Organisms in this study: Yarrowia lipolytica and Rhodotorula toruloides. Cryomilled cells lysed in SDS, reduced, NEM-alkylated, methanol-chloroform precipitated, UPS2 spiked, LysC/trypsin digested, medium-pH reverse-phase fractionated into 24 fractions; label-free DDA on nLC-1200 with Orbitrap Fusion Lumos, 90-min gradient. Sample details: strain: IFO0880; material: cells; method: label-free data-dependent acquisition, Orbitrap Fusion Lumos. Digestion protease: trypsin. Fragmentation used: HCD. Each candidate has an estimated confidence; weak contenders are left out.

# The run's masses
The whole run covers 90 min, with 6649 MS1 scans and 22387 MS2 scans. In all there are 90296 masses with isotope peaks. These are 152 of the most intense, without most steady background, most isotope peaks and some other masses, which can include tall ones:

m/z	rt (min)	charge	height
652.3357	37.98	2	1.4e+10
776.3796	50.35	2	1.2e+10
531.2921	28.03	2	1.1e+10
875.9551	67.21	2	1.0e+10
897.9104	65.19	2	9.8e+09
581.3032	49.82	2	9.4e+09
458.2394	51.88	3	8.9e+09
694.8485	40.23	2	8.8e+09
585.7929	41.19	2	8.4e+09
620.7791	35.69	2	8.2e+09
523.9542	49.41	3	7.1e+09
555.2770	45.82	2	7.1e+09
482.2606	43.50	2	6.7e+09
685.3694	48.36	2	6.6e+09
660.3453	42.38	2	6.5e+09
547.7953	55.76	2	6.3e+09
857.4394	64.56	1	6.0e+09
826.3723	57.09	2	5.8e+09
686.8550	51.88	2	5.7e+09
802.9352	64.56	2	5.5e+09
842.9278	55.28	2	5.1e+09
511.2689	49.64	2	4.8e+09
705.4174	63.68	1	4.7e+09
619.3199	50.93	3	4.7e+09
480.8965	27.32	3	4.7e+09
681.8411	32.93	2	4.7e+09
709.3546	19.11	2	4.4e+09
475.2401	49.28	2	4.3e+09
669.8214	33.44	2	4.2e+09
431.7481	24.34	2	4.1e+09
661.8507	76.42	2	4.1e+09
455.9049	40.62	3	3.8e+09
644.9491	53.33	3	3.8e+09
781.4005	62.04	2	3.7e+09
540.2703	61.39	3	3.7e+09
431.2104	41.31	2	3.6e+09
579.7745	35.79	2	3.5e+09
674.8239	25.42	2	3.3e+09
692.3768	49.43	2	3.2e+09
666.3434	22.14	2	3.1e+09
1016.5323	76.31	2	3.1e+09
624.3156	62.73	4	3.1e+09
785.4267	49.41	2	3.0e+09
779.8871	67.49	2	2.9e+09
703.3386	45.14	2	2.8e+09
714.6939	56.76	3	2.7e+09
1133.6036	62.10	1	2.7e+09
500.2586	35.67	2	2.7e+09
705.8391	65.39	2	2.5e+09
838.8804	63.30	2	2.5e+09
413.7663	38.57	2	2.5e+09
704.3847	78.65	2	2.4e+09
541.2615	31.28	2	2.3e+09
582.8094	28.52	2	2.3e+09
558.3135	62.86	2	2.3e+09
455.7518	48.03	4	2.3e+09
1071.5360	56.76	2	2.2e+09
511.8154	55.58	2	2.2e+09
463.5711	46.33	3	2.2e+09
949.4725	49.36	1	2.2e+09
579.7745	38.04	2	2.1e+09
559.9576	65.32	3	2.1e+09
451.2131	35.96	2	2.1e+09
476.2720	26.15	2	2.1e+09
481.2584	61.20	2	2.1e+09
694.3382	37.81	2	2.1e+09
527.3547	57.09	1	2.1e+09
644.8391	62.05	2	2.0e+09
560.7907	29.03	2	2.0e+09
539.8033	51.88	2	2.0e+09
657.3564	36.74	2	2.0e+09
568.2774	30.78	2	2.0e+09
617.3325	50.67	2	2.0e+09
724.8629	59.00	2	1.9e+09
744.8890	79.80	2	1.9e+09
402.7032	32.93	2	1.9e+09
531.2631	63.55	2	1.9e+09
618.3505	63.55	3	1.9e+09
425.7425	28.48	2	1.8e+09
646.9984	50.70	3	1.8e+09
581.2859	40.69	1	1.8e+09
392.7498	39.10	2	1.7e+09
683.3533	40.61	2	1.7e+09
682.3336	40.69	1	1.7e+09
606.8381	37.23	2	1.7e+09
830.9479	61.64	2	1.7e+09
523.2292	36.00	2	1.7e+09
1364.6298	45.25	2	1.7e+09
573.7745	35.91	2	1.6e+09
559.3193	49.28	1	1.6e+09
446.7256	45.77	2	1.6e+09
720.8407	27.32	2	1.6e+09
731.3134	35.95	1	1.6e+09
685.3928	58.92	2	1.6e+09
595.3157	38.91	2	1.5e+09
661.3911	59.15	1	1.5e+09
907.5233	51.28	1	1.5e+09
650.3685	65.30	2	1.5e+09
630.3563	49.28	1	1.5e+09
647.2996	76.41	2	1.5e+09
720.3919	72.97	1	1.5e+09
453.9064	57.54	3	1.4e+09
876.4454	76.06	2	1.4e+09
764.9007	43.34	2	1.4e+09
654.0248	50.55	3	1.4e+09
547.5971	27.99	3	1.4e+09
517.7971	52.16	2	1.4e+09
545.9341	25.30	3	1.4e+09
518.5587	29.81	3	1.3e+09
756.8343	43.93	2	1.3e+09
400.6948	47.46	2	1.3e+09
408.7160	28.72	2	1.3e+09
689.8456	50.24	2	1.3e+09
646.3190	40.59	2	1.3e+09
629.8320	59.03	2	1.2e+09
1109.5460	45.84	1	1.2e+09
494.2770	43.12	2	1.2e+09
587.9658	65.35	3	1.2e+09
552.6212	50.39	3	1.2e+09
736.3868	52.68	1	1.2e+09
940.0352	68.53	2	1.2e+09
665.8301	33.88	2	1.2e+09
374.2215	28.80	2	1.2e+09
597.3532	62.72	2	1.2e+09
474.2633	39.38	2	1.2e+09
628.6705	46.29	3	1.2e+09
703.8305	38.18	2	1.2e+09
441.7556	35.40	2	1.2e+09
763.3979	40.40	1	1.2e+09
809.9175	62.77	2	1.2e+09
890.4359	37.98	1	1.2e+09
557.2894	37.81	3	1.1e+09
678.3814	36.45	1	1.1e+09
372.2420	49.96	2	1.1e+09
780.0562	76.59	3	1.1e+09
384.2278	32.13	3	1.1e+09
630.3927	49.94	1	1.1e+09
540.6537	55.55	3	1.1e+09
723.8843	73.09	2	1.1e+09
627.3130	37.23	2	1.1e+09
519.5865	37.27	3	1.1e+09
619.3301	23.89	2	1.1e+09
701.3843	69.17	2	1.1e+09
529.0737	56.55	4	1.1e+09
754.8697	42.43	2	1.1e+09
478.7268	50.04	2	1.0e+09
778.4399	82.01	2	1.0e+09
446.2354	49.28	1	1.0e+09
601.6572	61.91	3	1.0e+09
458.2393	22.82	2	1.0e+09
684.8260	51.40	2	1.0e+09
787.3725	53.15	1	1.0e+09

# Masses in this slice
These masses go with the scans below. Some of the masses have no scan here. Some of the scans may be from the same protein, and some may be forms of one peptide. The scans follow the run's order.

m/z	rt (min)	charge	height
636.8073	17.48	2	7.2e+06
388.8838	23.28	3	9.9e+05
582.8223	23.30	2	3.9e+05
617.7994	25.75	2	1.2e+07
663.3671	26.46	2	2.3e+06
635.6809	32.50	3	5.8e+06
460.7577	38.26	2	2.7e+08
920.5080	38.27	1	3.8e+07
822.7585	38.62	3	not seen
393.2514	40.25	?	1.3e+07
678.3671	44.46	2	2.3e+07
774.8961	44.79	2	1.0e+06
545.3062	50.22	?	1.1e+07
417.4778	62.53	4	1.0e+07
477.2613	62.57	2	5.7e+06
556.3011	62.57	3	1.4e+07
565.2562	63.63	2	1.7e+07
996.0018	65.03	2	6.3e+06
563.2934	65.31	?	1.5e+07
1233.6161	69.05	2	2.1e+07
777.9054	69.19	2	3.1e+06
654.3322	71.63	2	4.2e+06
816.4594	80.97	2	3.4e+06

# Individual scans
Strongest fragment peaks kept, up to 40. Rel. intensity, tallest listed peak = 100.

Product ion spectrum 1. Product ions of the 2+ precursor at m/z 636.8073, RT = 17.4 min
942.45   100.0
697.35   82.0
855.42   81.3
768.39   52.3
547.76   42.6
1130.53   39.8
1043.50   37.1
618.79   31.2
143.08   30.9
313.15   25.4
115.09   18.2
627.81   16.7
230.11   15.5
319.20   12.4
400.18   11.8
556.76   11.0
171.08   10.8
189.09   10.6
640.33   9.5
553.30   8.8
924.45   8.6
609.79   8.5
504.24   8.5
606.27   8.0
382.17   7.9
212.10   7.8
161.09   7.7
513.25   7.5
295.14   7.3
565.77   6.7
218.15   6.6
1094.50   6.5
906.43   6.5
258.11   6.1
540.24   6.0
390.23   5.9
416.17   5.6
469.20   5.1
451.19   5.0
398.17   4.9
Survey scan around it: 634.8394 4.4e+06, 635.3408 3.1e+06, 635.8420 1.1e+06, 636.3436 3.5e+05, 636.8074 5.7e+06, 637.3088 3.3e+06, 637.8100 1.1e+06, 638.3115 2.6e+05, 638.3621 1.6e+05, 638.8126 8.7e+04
Peak assignments:
y2 218.15
y3 319.20
y4 390.23
y5 553.30
y6 640.33
y7 697.35
y8 768.39
y9 855.42
y10 942.45
y11 1043.50
y12 1130.53
y12^2 565.77
b2 143.08
b3 230.11
y10-18 924.45
y11-18^2 513.25
y12-18^2 556.76
b3-18 212.10
b4-18 313.15
b5-18 400.18
a2 115.09
int ST-28 161.09
int ST-18 171.08
int ST 189.09
Interpretation: AASTSSAGSYATAK, 99%
From: Protein kinase domain-containing protein (FGENESH: predicted gene_14.36, A0A0K3CQ70)

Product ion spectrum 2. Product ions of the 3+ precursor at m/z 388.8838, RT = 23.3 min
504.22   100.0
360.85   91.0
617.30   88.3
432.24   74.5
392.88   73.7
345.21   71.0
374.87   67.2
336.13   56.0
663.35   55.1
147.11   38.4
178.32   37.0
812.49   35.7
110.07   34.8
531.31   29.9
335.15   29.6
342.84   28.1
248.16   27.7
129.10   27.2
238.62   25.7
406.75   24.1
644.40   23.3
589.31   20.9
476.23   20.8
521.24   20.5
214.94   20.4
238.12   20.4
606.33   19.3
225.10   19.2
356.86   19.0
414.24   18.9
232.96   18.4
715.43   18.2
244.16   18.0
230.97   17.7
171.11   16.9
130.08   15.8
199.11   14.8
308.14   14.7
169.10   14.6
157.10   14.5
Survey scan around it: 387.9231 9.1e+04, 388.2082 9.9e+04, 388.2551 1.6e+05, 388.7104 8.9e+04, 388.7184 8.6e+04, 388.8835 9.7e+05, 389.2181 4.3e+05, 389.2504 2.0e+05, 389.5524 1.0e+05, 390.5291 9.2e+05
Peak assignments:
y1 147.11
y2 248.16
y3 345.21
y4 432.24
y5 531.31
y6 644.40
y7 715.43
y8 812.49
y8^2 406.75
b5 521.24
y1-18 129.10
y1-17 130.08
y4-18 414.24
b3-18 335.15
b3-17 336.13
b5-17 504.22
b6-17 617.30
int PA 169.10
int PT-28 171.11
int PT 199.11
int SH 225.10
imm(H) 110.07
Interpretation: QSHPALVSPTK, 99%
From: histidine kinase (FGENESH: predicted gene_3.209, A0A0K3CB90)

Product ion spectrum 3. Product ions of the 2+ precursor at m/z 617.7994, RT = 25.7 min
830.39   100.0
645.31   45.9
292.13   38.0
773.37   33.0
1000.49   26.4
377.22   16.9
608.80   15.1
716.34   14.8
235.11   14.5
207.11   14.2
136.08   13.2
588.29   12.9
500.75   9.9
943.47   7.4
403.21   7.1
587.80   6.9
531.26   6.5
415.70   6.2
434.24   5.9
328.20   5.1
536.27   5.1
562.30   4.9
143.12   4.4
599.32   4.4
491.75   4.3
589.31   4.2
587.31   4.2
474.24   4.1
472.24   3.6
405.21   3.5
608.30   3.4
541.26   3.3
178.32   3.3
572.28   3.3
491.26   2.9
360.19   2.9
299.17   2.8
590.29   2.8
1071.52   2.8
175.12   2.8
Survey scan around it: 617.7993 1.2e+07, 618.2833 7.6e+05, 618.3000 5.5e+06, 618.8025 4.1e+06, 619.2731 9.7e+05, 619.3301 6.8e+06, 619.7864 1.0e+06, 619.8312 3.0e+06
Peak assignments:
y1 175.12
y5 403.21
y6 474.24
y7 531.26
y8 588.29
y9 645.31
y10 716.34
y11 773.37
y12 830.39
y12^2 415.70
y13 943.47
y13^2 472.24
y14 1000.49
y14^2 500.75
y15^2 536.27
b2 235.11
b3 292.13
b4 405.21
b7 590.29
b7-18 572.28
a2 207.11
a4 377.22
a7 562.30
precursor-18^2 608.80
int AGLG 299.17
imm(Y) 136.08
Interpretation: YAGLGGAGGGAGGGGR, 99%
From: Protein kinase domain-containing protein (FGENESH: predicted gene_14.36, A0A0K3CQ70)

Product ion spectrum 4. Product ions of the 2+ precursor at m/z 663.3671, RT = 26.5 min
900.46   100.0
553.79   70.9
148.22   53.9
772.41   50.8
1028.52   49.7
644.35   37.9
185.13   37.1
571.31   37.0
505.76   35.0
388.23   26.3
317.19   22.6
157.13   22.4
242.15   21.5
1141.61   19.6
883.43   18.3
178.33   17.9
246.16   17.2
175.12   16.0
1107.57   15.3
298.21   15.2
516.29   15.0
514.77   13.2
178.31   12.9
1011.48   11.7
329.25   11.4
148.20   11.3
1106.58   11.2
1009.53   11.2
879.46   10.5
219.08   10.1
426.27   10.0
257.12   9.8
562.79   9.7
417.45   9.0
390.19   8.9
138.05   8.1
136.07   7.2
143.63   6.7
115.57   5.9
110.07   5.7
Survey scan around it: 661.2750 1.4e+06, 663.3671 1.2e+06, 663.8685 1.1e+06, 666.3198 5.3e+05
Peak assignments:
y1 175.12
y2 246.16
y3 317.19
y4 388.23
y5 516.29
y6 644.35
y7 772.41
y8 900.46
y9 1028.52
y9^2 514.77
y10 1141.61
y10^2 571.31
b2 185.13
b3 298.21
b4 426.27
b9 1009.53
y8-17 883.43
y9-17 1011.48
y10-17^2 562.79
a2 157.13
int LQ 242.15
int QQ 257.12
Interpretation: IALQQQQQAAAR, 99%
From: Threonine/serine exporter-like N-terminal domain-containing protein (AAT19DRAFT_8591, A0A2T0AHQ1)

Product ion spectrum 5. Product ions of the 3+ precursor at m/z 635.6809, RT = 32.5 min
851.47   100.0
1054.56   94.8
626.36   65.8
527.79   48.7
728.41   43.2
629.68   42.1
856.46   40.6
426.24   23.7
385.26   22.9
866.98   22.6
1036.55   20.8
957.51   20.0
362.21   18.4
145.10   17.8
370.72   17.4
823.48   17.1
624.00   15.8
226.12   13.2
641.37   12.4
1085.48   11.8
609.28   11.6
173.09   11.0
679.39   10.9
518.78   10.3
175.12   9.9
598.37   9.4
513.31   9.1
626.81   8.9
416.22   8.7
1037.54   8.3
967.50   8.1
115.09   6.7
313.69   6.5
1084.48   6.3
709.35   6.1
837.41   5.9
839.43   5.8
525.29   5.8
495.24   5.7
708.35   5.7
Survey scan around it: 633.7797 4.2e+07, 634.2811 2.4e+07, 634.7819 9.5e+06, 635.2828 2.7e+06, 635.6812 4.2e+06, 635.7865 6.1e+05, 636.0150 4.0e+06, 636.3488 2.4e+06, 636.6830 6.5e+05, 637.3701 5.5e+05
Peak assignments:
y1 175.12
y3 385.26
y4 513.31
y5 641.37
y6 728.41
y7 856.46
y8 957.51
y9 1054.56
y9^2 527.79
y15^2 866.98
b2 173.09
b4 416.22
b6 626.36
b6^2 313.69
b7^2 362.21
b8 851.47
b8^2 426.24
b10^2 525.29
y7-17 839.43
y9-18 1036.55
y9-17 1037.54
y9-18^2 518.78
a2 145.10
a6 598.37
a8 823.48
precursor-18^3 629.68
int PQ 226.12
Interpretation: TASRPLPQPTQSQQPIR, 99%
From: Protein kinase domain-containing protein (FGENESH: predicted gene_14.36, A0A0K3CQ70)

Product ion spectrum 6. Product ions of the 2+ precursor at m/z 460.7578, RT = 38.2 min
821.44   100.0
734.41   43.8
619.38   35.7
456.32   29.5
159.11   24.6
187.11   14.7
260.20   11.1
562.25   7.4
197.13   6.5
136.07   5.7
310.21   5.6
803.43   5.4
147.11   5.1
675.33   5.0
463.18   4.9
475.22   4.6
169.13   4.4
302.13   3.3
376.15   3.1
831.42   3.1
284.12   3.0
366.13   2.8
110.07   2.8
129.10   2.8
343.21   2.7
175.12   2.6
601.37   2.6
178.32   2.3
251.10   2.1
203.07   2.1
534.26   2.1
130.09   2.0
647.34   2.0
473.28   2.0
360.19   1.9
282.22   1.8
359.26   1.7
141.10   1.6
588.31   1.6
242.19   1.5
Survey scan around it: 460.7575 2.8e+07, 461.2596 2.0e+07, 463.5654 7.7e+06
Peak assignments:
y1 147.11
y2 260.20
y3 359.26
y4 456.32
y5 619.38
y6 734.41
y7 821.44
b2 187.11
b3 302.13
b5 562.25
y1-18 129.10
y1-17 130.09
y2-18 242.19
y7-18 803.43
b3-18 284.12
a2 159.11
a5 534.26
int PV-28 169.13
int PV 197.13
int SD 203.07
int PVI 310.21
int YPV 360.19
int SDY 366.13
int DYP 376.15
int SDYP 463.18
int YPVI 473.28
int DYPV 475.22
imm(Y) 136.07
Interpretation: VSDYPVIK, 99%
From: RRM domain-containing protein (FGENESH: predicted gene_9.90, A0A0K3CIX2)

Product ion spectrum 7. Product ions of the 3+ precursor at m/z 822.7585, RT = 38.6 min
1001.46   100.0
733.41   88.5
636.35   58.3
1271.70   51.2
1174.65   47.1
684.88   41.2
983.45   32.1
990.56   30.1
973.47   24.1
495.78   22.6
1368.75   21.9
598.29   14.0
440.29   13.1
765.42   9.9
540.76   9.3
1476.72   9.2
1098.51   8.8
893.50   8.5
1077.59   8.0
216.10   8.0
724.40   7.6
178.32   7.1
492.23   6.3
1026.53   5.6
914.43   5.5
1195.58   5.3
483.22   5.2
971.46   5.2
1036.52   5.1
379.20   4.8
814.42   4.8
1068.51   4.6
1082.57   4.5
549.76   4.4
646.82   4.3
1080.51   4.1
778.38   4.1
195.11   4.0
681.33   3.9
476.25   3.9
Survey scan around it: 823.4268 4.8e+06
Peak assignments:
y4 440.29
y10 990.56
y10^2 495.78
y11 1077.59
y12 1174.65
y13 1271.70
y13^2 636.35
y14 1368.75
y14^2 684.88
y15^2 733.41
y22^2 1082.57
b2 216.10
b9 914.43
b10 1001.46
b11 1098.51
b11^2 549.76
b12^2 598.29
b13^2 646.82
b15 1476.72
y15-18^2 724.40
b10-18 983.45
b10-18^2 492.23
b11-18 1080.51
b11-18^2 540.76
b16-18^2 778.38
a10 973.47
int PP 195.11
int SPPP 379.20
int PPPPS 476.25
Interpretation: NTSPRPSSSSPPPPSPPASPTPPVK, 90%
From: Uncharacterized protein (AAT19DRAFT_11195, A0A2S9ZXF5)

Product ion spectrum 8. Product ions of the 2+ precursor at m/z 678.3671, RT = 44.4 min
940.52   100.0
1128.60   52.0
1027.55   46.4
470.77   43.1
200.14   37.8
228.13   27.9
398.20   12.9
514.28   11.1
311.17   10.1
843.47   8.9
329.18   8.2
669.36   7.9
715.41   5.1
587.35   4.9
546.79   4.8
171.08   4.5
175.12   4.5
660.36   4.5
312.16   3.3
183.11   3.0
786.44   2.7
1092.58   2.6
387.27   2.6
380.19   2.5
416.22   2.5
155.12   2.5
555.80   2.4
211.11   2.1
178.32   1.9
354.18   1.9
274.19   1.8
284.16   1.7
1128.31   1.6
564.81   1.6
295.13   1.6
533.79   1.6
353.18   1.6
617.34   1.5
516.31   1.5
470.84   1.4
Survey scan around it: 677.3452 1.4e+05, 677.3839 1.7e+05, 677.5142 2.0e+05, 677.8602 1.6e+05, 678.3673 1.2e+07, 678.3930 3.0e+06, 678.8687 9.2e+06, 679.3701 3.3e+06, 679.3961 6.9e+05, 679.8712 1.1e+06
Peak assignments:
y1 175.12
y2 274.19
y3 387.27
y4 516.31
y5 587.35
y6 715.41
y7 786.44
y8 843.47
y9 940.52
y9^2 470.77
y10 1027.55
y10^2 514.28
y11 1128.60
y11^2 564.81
b2 228.13
b3 329.18
b4 416.22
y11-18^2 555.80
b2-17 211.11
b3-18 311.17
b3-17 312.16
b4-18 398.20
a2 200.14
precursor-18^2 669.36
int PGAQ 354.18
Interpretation: NLTSPGAQAELVR, 99%
From: Threonine/serine exporter-like N-terminal domain-containing protein (AAT19DRAFT_8591, A0A2T0AHQ1)

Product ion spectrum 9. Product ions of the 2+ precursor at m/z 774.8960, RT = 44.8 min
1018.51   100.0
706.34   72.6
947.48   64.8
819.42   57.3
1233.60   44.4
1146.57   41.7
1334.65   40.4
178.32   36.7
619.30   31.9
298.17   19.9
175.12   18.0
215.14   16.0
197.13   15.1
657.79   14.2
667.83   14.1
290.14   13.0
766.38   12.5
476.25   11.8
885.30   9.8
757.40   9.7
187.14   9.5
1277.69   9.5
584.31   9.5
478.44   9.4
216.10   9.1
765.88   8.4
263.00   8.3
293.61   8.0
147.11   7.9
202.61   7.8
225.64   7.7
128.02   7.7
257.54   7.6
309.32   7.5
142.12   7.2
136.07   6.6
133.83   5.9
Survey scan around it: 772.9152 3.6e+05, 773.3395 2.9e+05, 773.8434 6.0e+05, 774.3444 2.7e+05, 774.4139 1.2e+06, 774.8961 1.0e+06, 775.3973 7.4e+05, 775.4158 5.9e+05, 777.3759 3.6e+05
Peak assignments:
y1 175.12
y2 290.14
y5 619.30
y6 706.34
y7 819.42
y8 947.48
y9 1018.51
y10 1146.57
y11 1233.60
y12 1334.65
y12^2 667.83
b2 215.14
b2-18 197.13
b3-18 298.17
b6-18 584.31
a2 187.14
precursor-17^2 766.38
int SQ 216.10
Interpretation: ITTSQAQLSSLQ(deam)DR, 95%
From: RRM domain-containing protein (FGENESH: predicted gene_9.90, A0A0K3CIX2)

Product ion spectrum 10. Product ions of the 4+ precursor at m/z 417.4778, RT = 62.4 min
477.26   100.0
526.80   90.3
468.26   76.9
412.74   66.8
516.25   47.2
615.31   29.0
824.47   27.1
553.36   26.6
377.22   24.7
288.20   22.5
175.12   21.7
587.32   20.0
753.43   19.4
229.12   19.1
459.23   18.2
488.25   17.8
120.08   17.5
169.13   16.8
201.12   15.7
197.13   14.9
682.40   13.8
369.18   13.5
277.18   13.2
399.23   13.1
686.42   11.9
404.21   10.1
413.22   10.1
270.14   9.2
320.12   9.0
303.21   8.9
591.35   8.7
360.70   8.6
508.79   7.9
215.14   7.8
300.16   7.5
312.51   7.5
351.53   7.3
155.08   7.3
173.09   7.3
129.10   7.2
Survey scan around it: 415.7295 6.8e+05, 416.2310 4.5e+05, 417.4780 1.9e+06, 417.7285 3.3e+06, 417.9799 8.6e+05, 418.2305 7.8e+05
Peak assignments:
y2 303.21
y4 553.36
y4^2 277.18
y5 682.40
y6 753.43
y6^2 377.22
y7 824.47
y7^2 412.74
y8^2 477.26
y9^2 526.80
y9^3 351.53
b2 197.13
b4 459.23
b5 516.25
b6 615.31
y1-18 129.10
y8-18^2 468.26
a2 169.13
a5 488.25
a6 587.32
precursor-17^4 413.22
int VE-28 201.12
int VE 229.12
int VEA 300.16
int FDG 320.12
imm(F) 120.08
Interpretation: PVFDGVVEAAEHIRK, 99%
From: RRM domain-containing protein (FGENESH: predicted gene_9.90, A0A0K3CIX2)

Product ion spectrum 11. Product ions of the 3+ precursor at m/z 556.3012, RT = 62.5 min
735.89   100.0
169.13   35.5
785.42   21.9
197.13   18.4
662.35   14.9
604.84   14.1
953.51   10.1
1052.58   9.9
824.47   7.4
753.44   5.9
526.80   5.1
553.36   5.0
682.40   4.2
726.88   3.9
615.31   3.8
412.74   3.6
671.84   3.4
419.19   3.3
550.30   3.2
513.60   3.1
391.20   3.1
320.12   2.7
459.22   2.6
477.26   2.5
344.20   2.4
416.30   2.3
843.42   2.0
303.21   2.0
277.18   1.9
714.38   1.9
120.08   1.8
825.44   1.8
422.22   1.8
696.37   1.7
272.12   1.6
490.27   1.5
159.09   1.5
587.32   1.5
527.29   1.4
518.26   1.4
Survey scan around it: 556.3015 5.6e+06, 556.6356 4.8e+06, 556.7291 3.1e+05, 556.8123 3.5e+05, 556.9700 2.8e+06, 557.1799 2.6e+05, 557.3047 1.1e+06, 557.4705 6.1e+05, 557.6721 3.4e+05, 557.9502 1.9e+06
Same neutral mass as scan 10, at another charge and at about the same time. The peaks in common include scan 10's y4, y4^2, y5, y6, y7, y7^2, y8^2 and y9^2.
Peak assignments:
y2 303.21
y3 416.30
y4 553.36
y4^2 277.18
y5 682.40
y6 753.44
y7 824.47
y7^2 412.74
y8 953.51
y8^2 477.26
y9 1052.58
y9^2 526.80
y11^2 604.84
y12^2 662.35
y13^2 735.89
y14^2 785.42
b2 197.13
b3 344.20
b4 459.22
b6 615.31
b7 714.38
b8 843.42
y13-18^2 726.88
b7-18 696.37
a2 169.13
a6 587.32
precursor-18^3 550.30
int DGV 272.12
int FDG 320.12
int VFDG 419.19
imm(F) 120.08
Interpretation: PVFDGVVEAAEHIRK, 99%
From: RRM domain-containing protein (FGENESH: predicted gene_9.90, A0A0K3CIX2)

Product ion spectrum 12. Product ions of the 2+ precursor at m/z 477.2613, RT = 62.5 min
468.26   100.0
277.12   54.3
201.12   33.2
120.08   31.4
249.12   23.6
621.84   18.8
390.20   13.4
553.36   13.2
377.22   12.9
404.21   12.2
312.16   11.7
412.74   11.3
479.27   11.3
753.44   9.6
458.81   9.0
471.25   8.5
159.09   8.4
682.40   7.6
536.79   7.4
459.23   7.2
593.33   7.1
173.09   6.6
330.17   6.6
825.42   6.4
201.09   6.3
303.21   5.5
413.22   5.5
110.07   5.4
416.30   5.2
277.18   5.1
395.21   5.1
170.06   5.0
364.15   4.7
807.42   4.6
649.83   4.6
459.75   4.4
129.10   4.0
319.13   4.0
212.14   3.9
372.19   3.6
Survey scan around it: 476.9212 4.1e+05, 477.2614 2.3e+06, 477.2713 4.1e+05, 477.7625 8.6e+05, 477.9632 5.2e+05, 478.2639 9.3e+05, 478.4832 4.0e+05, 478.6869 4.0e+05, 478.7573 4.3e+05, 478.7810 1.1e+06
Compared with scan 11, this peptide measures about 713.37 Da lighter. The two peak together, so the shorter may have broken off the longer in the ion source. Shared peaks include scan 11's y2, y3, y4, y4^2, y5, y6 and y7^2.
Peak assignments:
y2 303.21
y3 416.30
y4 553.36
y4^2 277.18
y5 682.40
y6 753.44
y6^2 377.22
y7^2 412.74
b2 201.09
b7 807.42
b7^2 404.21
y1-18 129.10
b7-18^2 395.21
a2 173.09
precursor-18^2 468.26
imm(H) 110.07
Interpretation: EAAEHIRK, 99%
From: RRM domain-containing protein (FGENESH: predicted gene_9.90, A0A0K3CIX2)

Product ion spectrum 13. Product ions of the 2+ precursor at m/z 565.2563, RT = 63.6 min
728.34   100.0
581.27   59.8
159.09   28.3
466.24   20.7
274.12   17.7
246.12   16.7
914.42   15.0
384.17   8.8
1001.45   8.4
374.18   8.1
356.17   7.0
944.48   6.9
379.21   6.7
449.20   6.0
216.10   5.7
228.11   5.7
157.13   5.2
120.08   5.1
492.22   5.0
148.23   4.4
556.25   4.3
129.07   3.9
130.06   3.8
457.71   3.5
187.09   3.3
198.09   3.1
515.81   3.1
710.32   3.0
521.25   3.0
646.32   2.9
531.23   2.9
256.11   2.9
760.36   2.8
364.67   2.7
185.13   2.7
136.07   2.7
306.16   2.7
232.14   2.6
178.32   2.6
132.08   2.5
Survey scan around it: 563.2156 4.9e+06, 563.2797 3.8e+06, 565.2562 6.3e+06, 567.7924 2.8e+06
Peak assignments:
y2 232.14
y3 379.21
y4 466.24
y5 581.27
y6 728.34
y6^2 364.67
y7 914.42
y7^2 457.71
y8 1001.45
b2 129.07
b3 216.10
y6-18 710.32
y7-17^2 449.20
y8-18^2 492.22
b3-18 198.09
b4-18 384.17
b5-18 531.23
precursor-18^2 556.25
int SW-28 246.12
int SW-18 256.11
int SW 274.12
imm(F) 120.08
imm(W) 159.09
Interpretation: GASWFN(deam)SFGR, 99%
From: NADH dehydrogenase [ubiquinone] flavoprotein 1, mitochondrial (Rt10032_c05g2190, A0A511KCS3)

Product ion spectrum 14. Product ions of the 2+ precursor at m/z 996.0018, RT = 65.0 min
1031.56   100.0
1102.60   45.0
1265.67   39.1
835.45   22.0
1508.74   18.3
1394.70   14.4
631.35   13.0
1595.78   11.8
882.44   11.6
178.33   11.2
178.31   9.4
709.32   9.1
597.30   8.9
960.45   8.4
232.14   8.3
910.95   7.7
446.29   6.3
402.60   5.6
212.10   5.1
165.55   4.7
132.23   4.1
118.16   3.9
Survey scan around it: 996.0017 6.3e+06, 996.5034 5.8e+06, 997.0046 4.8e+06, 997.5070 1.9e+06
Peak assignments:
y2 232.14
y7 631.35
y9 835.45
y11 1031.56
y12 1102.60
y13 1265.67
y14 1394.70
y15 1508.74
y16 1595.78
y18^2 882.44
y19^2 910.95
b7 597.30
b10 960.45
b8-17 709.32
int GGP 212.10
Interpretation: LGGPASNEYAPVGFGATGIGR, 99%
From: Protein kinase domain-containing protein (FGENESH: predicted gene_14.36, A0A0K3CQ70)

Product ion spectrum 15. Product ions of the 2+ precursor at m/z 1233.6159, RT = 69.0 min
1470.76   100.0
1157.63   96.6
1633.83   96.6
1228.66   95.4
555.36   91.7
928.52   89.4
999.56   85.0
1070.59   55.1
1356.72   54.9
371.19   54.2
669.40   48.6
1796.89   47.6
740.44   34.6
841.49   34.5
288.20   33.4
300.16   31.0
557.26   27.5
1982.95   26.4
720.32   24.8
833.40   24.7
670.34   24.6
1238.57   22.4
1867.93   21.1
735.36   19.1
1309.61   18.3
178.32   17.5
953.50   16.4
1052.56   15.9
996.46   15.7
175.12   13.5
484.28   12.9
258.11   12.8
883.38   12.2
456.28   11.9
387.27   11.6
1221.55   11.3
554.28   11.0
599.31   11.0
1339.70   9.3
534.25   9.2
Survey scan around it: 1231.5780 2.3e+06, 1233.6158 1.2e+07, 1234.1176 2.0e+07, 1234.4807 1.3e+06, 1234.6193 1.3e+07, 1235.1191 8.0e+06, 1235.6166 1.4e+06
Peak assignments:
y1 175.12
y2 288.20
y3 387.27
y5 555.36
y6 669.40
y7 740.44
y8 841.49
y9 928.52
y10 999.56
y11 1070.59
y12 1157.63
y13 1228.66
y14 1356.72
y15 1470.76
y16 1633.83
y17 1796.89
y18 1867.93
y19 1982.95
b3 300.16
b4 371.19
b5 484.28
b6 599.31
b7 670.34
b8 833.40
b9 996.46
b11 1238.57
b12 1309.61
y14-17 1339.70
b11-17 1221.55
a5 456.28
int DAA 258.11
Interpretation: LDAAIDAYYNQASAASTANPAVLR, 99%
From: Defective in cullin neddylation protein (FGENESH: predicted gene_13.166, A0A0K3CPU2)

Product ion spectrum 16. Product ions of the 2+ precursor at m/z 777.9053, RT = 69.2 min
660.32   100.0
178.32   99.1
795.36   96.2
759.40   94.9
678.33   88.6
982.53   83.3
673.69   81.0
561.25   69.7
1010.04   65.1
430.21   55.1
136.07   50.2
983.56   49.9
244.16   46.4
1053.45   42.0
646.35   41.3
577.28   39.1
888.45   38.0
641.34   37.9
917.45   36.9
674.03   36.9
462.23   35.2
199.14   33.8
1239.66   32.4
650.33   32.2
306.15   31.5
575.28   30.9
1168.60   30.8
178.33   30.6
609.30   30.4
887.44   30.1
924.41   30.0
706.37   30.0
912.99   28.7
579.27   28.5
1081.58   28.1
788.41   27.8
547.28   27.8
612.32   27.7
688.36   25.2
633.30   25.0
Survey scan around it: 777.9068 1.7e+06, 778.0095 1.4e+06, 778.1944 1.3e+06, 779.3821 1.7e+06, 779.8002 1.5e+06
Peak assignments: none made
Interpretation: unidentified
Seems to contain ions of: AFVHWFVGEGM(ox)EEGEFSEAR (3+, m/z 777.34): y4 462.23, y5 609.30, y7 795.36, y8 924.41, y9 1053.45

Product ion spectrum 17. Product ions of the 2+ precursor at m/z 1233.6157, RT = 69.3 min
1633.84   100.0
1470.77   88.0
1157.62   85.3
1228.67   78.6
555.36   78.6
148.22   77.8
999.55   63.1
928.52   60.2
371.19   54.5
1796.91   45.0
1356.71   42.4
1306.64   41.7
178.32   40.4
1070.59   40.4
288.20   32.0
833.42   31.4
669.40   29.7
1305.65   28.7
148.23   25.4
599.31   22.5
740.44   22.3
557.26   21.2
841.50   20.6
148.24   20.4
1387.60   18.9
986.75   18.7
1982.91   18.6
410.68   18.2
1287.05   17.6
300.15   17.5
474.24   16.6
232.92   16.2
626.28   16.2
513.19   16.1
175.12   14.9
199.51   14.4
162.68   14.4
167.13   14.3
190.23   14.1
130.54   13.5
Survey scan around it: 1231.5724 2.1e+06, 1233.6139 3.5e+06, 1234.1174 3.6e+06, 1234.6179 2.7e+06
The same precursor as scan 15 and at about the same time. Shared peaks include scan 15's y10, y11, y12, y13, y14, y15, y16 and y17.
Peak assignments:
y1 175.12
y2 288.20
y5 555.36
y6 669.40
y7 740.44
y8 841.50
y9 928.52
y10 999.55
y11 1070.59
y12 1157.62
y13 1228.67
y14 1356.71
y15 1470.77
y16 1633.84
y17 1796.91
b3 300.15
b4 371.19
b6 599.31
b8 833.42
int DAYY 513.19
Interpretation: LDAAIDAYYNQASAASTANPAVLR, 99%
From: Defective in cullin neddylation protein (FGENESH: predicted gene_13.166, A0A0K3CPU2)

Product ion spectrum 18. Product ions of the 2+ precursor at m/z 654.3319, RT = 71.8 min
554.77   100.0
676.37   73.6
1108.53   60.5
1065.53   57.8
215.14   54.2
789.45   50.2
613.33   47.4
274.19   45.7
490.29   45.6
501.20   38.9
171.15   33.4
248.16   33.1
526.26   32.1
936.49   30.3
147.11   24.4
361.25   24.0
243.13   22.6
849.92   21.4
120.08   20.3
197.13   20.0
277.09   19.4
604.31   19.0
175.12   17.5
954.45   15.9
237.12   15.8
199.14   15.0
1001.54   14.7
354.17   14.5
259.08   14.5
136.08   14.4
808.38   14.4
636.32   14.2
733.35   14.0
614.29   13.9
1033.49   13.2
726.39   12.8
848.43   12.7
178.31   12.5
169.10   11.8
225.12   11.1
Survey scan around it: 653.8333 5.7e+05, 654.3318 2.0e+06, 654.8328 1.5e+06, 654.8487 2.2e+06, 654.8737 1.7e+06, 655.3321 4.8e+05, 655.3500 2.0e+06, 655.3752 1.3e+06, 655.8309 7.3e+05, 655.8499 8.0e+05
Peak assignments:
y1 147.11
y2 248.16
y3 361.25
y4 490.29
y5 676.37
y6 789.45
y7 936.49
y8 1065.53
b2 243.13
y8-64 1001.54
b2-18 225.12
b3-18 354.17
b4-18 501.20
b5-18 614.29
a2 215.14
int EM(ox)-18 259.08
int EM(ox) 277.09
Interpretation: EIEM(ox)LWELTK, 99%
From: NADH dehydrogenase [ubiquinone] flavoprotein 1, mitochondrial (Rt10032_c05g2190, A0A511KCS3)

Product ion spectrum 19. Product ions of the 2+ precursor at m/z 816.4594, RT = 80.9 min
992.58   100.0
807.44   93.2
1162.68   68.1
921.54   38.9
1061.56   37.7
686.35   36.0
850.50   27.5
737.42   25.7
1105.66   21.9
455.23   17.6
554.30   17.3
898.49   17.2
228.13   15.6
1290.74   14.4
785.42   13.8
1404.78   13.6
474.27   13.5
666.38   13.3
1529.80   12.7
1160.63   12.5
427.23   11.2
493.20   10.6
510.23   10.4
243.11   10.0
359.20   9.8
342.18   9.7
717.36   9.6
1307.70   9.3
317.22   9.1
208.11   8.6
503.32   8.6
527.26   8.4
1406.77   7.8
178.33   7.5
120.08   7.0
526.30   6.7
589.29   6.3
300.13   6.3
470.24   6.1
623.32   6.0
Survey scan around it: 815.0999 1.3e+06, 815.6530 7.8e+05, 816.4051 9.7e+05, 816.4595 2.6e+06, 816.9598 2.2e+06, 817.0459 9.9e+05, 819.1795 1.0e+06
Peak assignments:
y3 317.22
y5 503.32
y6 666.38
y7 737.42
y8 850.50
y9 921.54
y10 992.58
y11 1105.66
y12 1162.68
y13 1290.74
y14 1404.78
b2 228.13
b3 342.18
b4 470.24
b5 527.26
b5-17 510.23
b6-17 623.32
int NQ 243.11
int NQG 300.13
Interpretation: INNQGIAALAYSVGLK, 99%
From: Mitochondrial outer membrane protein porin (B0I71DRAFT_131650, A0A371C6S7, Yarrowia lipolytica)

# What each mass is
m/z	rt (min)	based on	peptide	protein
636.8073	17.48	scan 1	AASTSSAGSYATAK	Protein kinase domain-containing protein (A0A0K3CQ70)
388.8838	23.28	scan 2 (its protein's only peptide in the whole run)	QSHPALVSPTK	histidine kinase (A0A0K3CB90) (rests on one peptide)
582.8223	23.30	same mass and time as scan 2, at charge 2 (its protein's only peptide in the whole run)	QSHPALVSPTK	histidine kinase (A0A0K3CB90) (rests on one peptide)
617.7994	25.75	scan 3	YAGLGGAGGGAGGGGR	Protein kinase domain-containing protein (A0A0K3CQ70)
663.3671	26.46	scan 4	IALQQQQQAAAR	Threonine/serine exporter-like N-terminal domain-containing protein (A0A2T0AHQ1)
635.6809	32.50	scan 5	TASRPLPQPTQSQQPIR	Protein kinase domain-containing protein (A0A0K3CQ70)
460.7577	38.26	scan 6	VSDYPVIK	RRM domain-containing protein (A0A0K3CIX2)
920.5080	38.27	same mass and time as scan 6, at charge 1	VSDYPVIK	RRM domain-containing protein (A0A0K3CIX2)
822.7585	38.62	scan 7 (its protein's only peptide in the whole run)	NTSPRPSSSSPPPPSPPASPTPPVK	Uncharacterized protein (A0A2S9ZXF5) (rests on one peptide)
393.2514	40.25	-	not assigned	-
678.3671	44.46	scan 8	NLTSPGAQAELVR	Threonine/serine exporter-like N-terminal domain-containing protein (A0A2T0AHQ1)
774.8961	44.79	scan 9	ITTSQAQLSSLQ(deam)DR	RRM domain-containing protein (A0A0K3CIX2)
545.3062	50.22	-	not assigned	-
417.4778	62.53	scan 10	PVFDGVVEAAEHIRK	RRM domain-containing protein (A0A0K3CIX2)
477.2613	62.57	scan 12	EAAEHIRK	RRM domain-containing protein (A0A0K3CIX2)
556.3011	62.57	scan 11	PVFDGVVEAAEHIRK	RRM domain-containing protein (A0A0K3CIX2)
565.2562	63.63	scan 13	GASWFN(deam)SFGR	NADH dehydrogenase [ubiquinone] flavoprotein 1, mitochondrial (A0A511KCS3)
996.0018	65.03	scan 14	LGGPASNEYAPVGFGATGIGR	Protein kinase domain-containing protein (A0A0K3CQ70)
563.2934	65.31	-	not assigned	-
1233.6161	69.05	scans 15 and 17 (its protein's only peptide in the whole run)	LDAAIDAYYNQASAASTANPAVLR	Defective in cullin neddylation protein (A0A0K3CPU2) (rests on one peptide)
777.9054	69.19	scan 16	not assigned	-
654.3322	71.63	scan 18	EIEM(ox)LWELTK	NADH dehydrogenase [ubiquinone] flavoprotein 1, mitochondrial (A0A511KCS3)
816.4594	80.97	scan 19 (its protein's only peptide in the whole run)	INNQGIAALAYSVGLK	Mitochondrial outer membrane protein porin (A0A371C6S7) (rests on one peptide)

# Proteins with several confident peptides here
- Scans 1, 3, 5 and 14: 4 peptides of Protein kinase domain-containing protein (FGENESH: predicted gene_14.36, A0A0K3CQ70). These scans cover residues 1001-1021, 1134-1147, 1319-1335 and 1419-1434 of its 2174 residues.
- Scans 4 and 8: 2 peptides of Threonine/serine exporter-like N-terminal domain-containing protein (AAT19DRAFT_8591, A0A2T0AHQ1). These scans cover residues 127-139 and 309-320 of its 1127 residues.
- Scans 6, 9, 10, 11 and 12: 4 peptides of RRM domain-containing protein (FGENESH: predicted gene_9.90, A0A0K3CIX2). These scans cover residues 567-574, 679-692 and 738-752 of its 804 residues.
- Scans 13 and 18: 2 peptides of NADH dehydrogenase [ubiquinone] flavoprotein 1, mitochondrial (Rt10032_c05g2190, A0A511KCS3). These scans cover residues 276-285 and 426-435 of its 518 residues.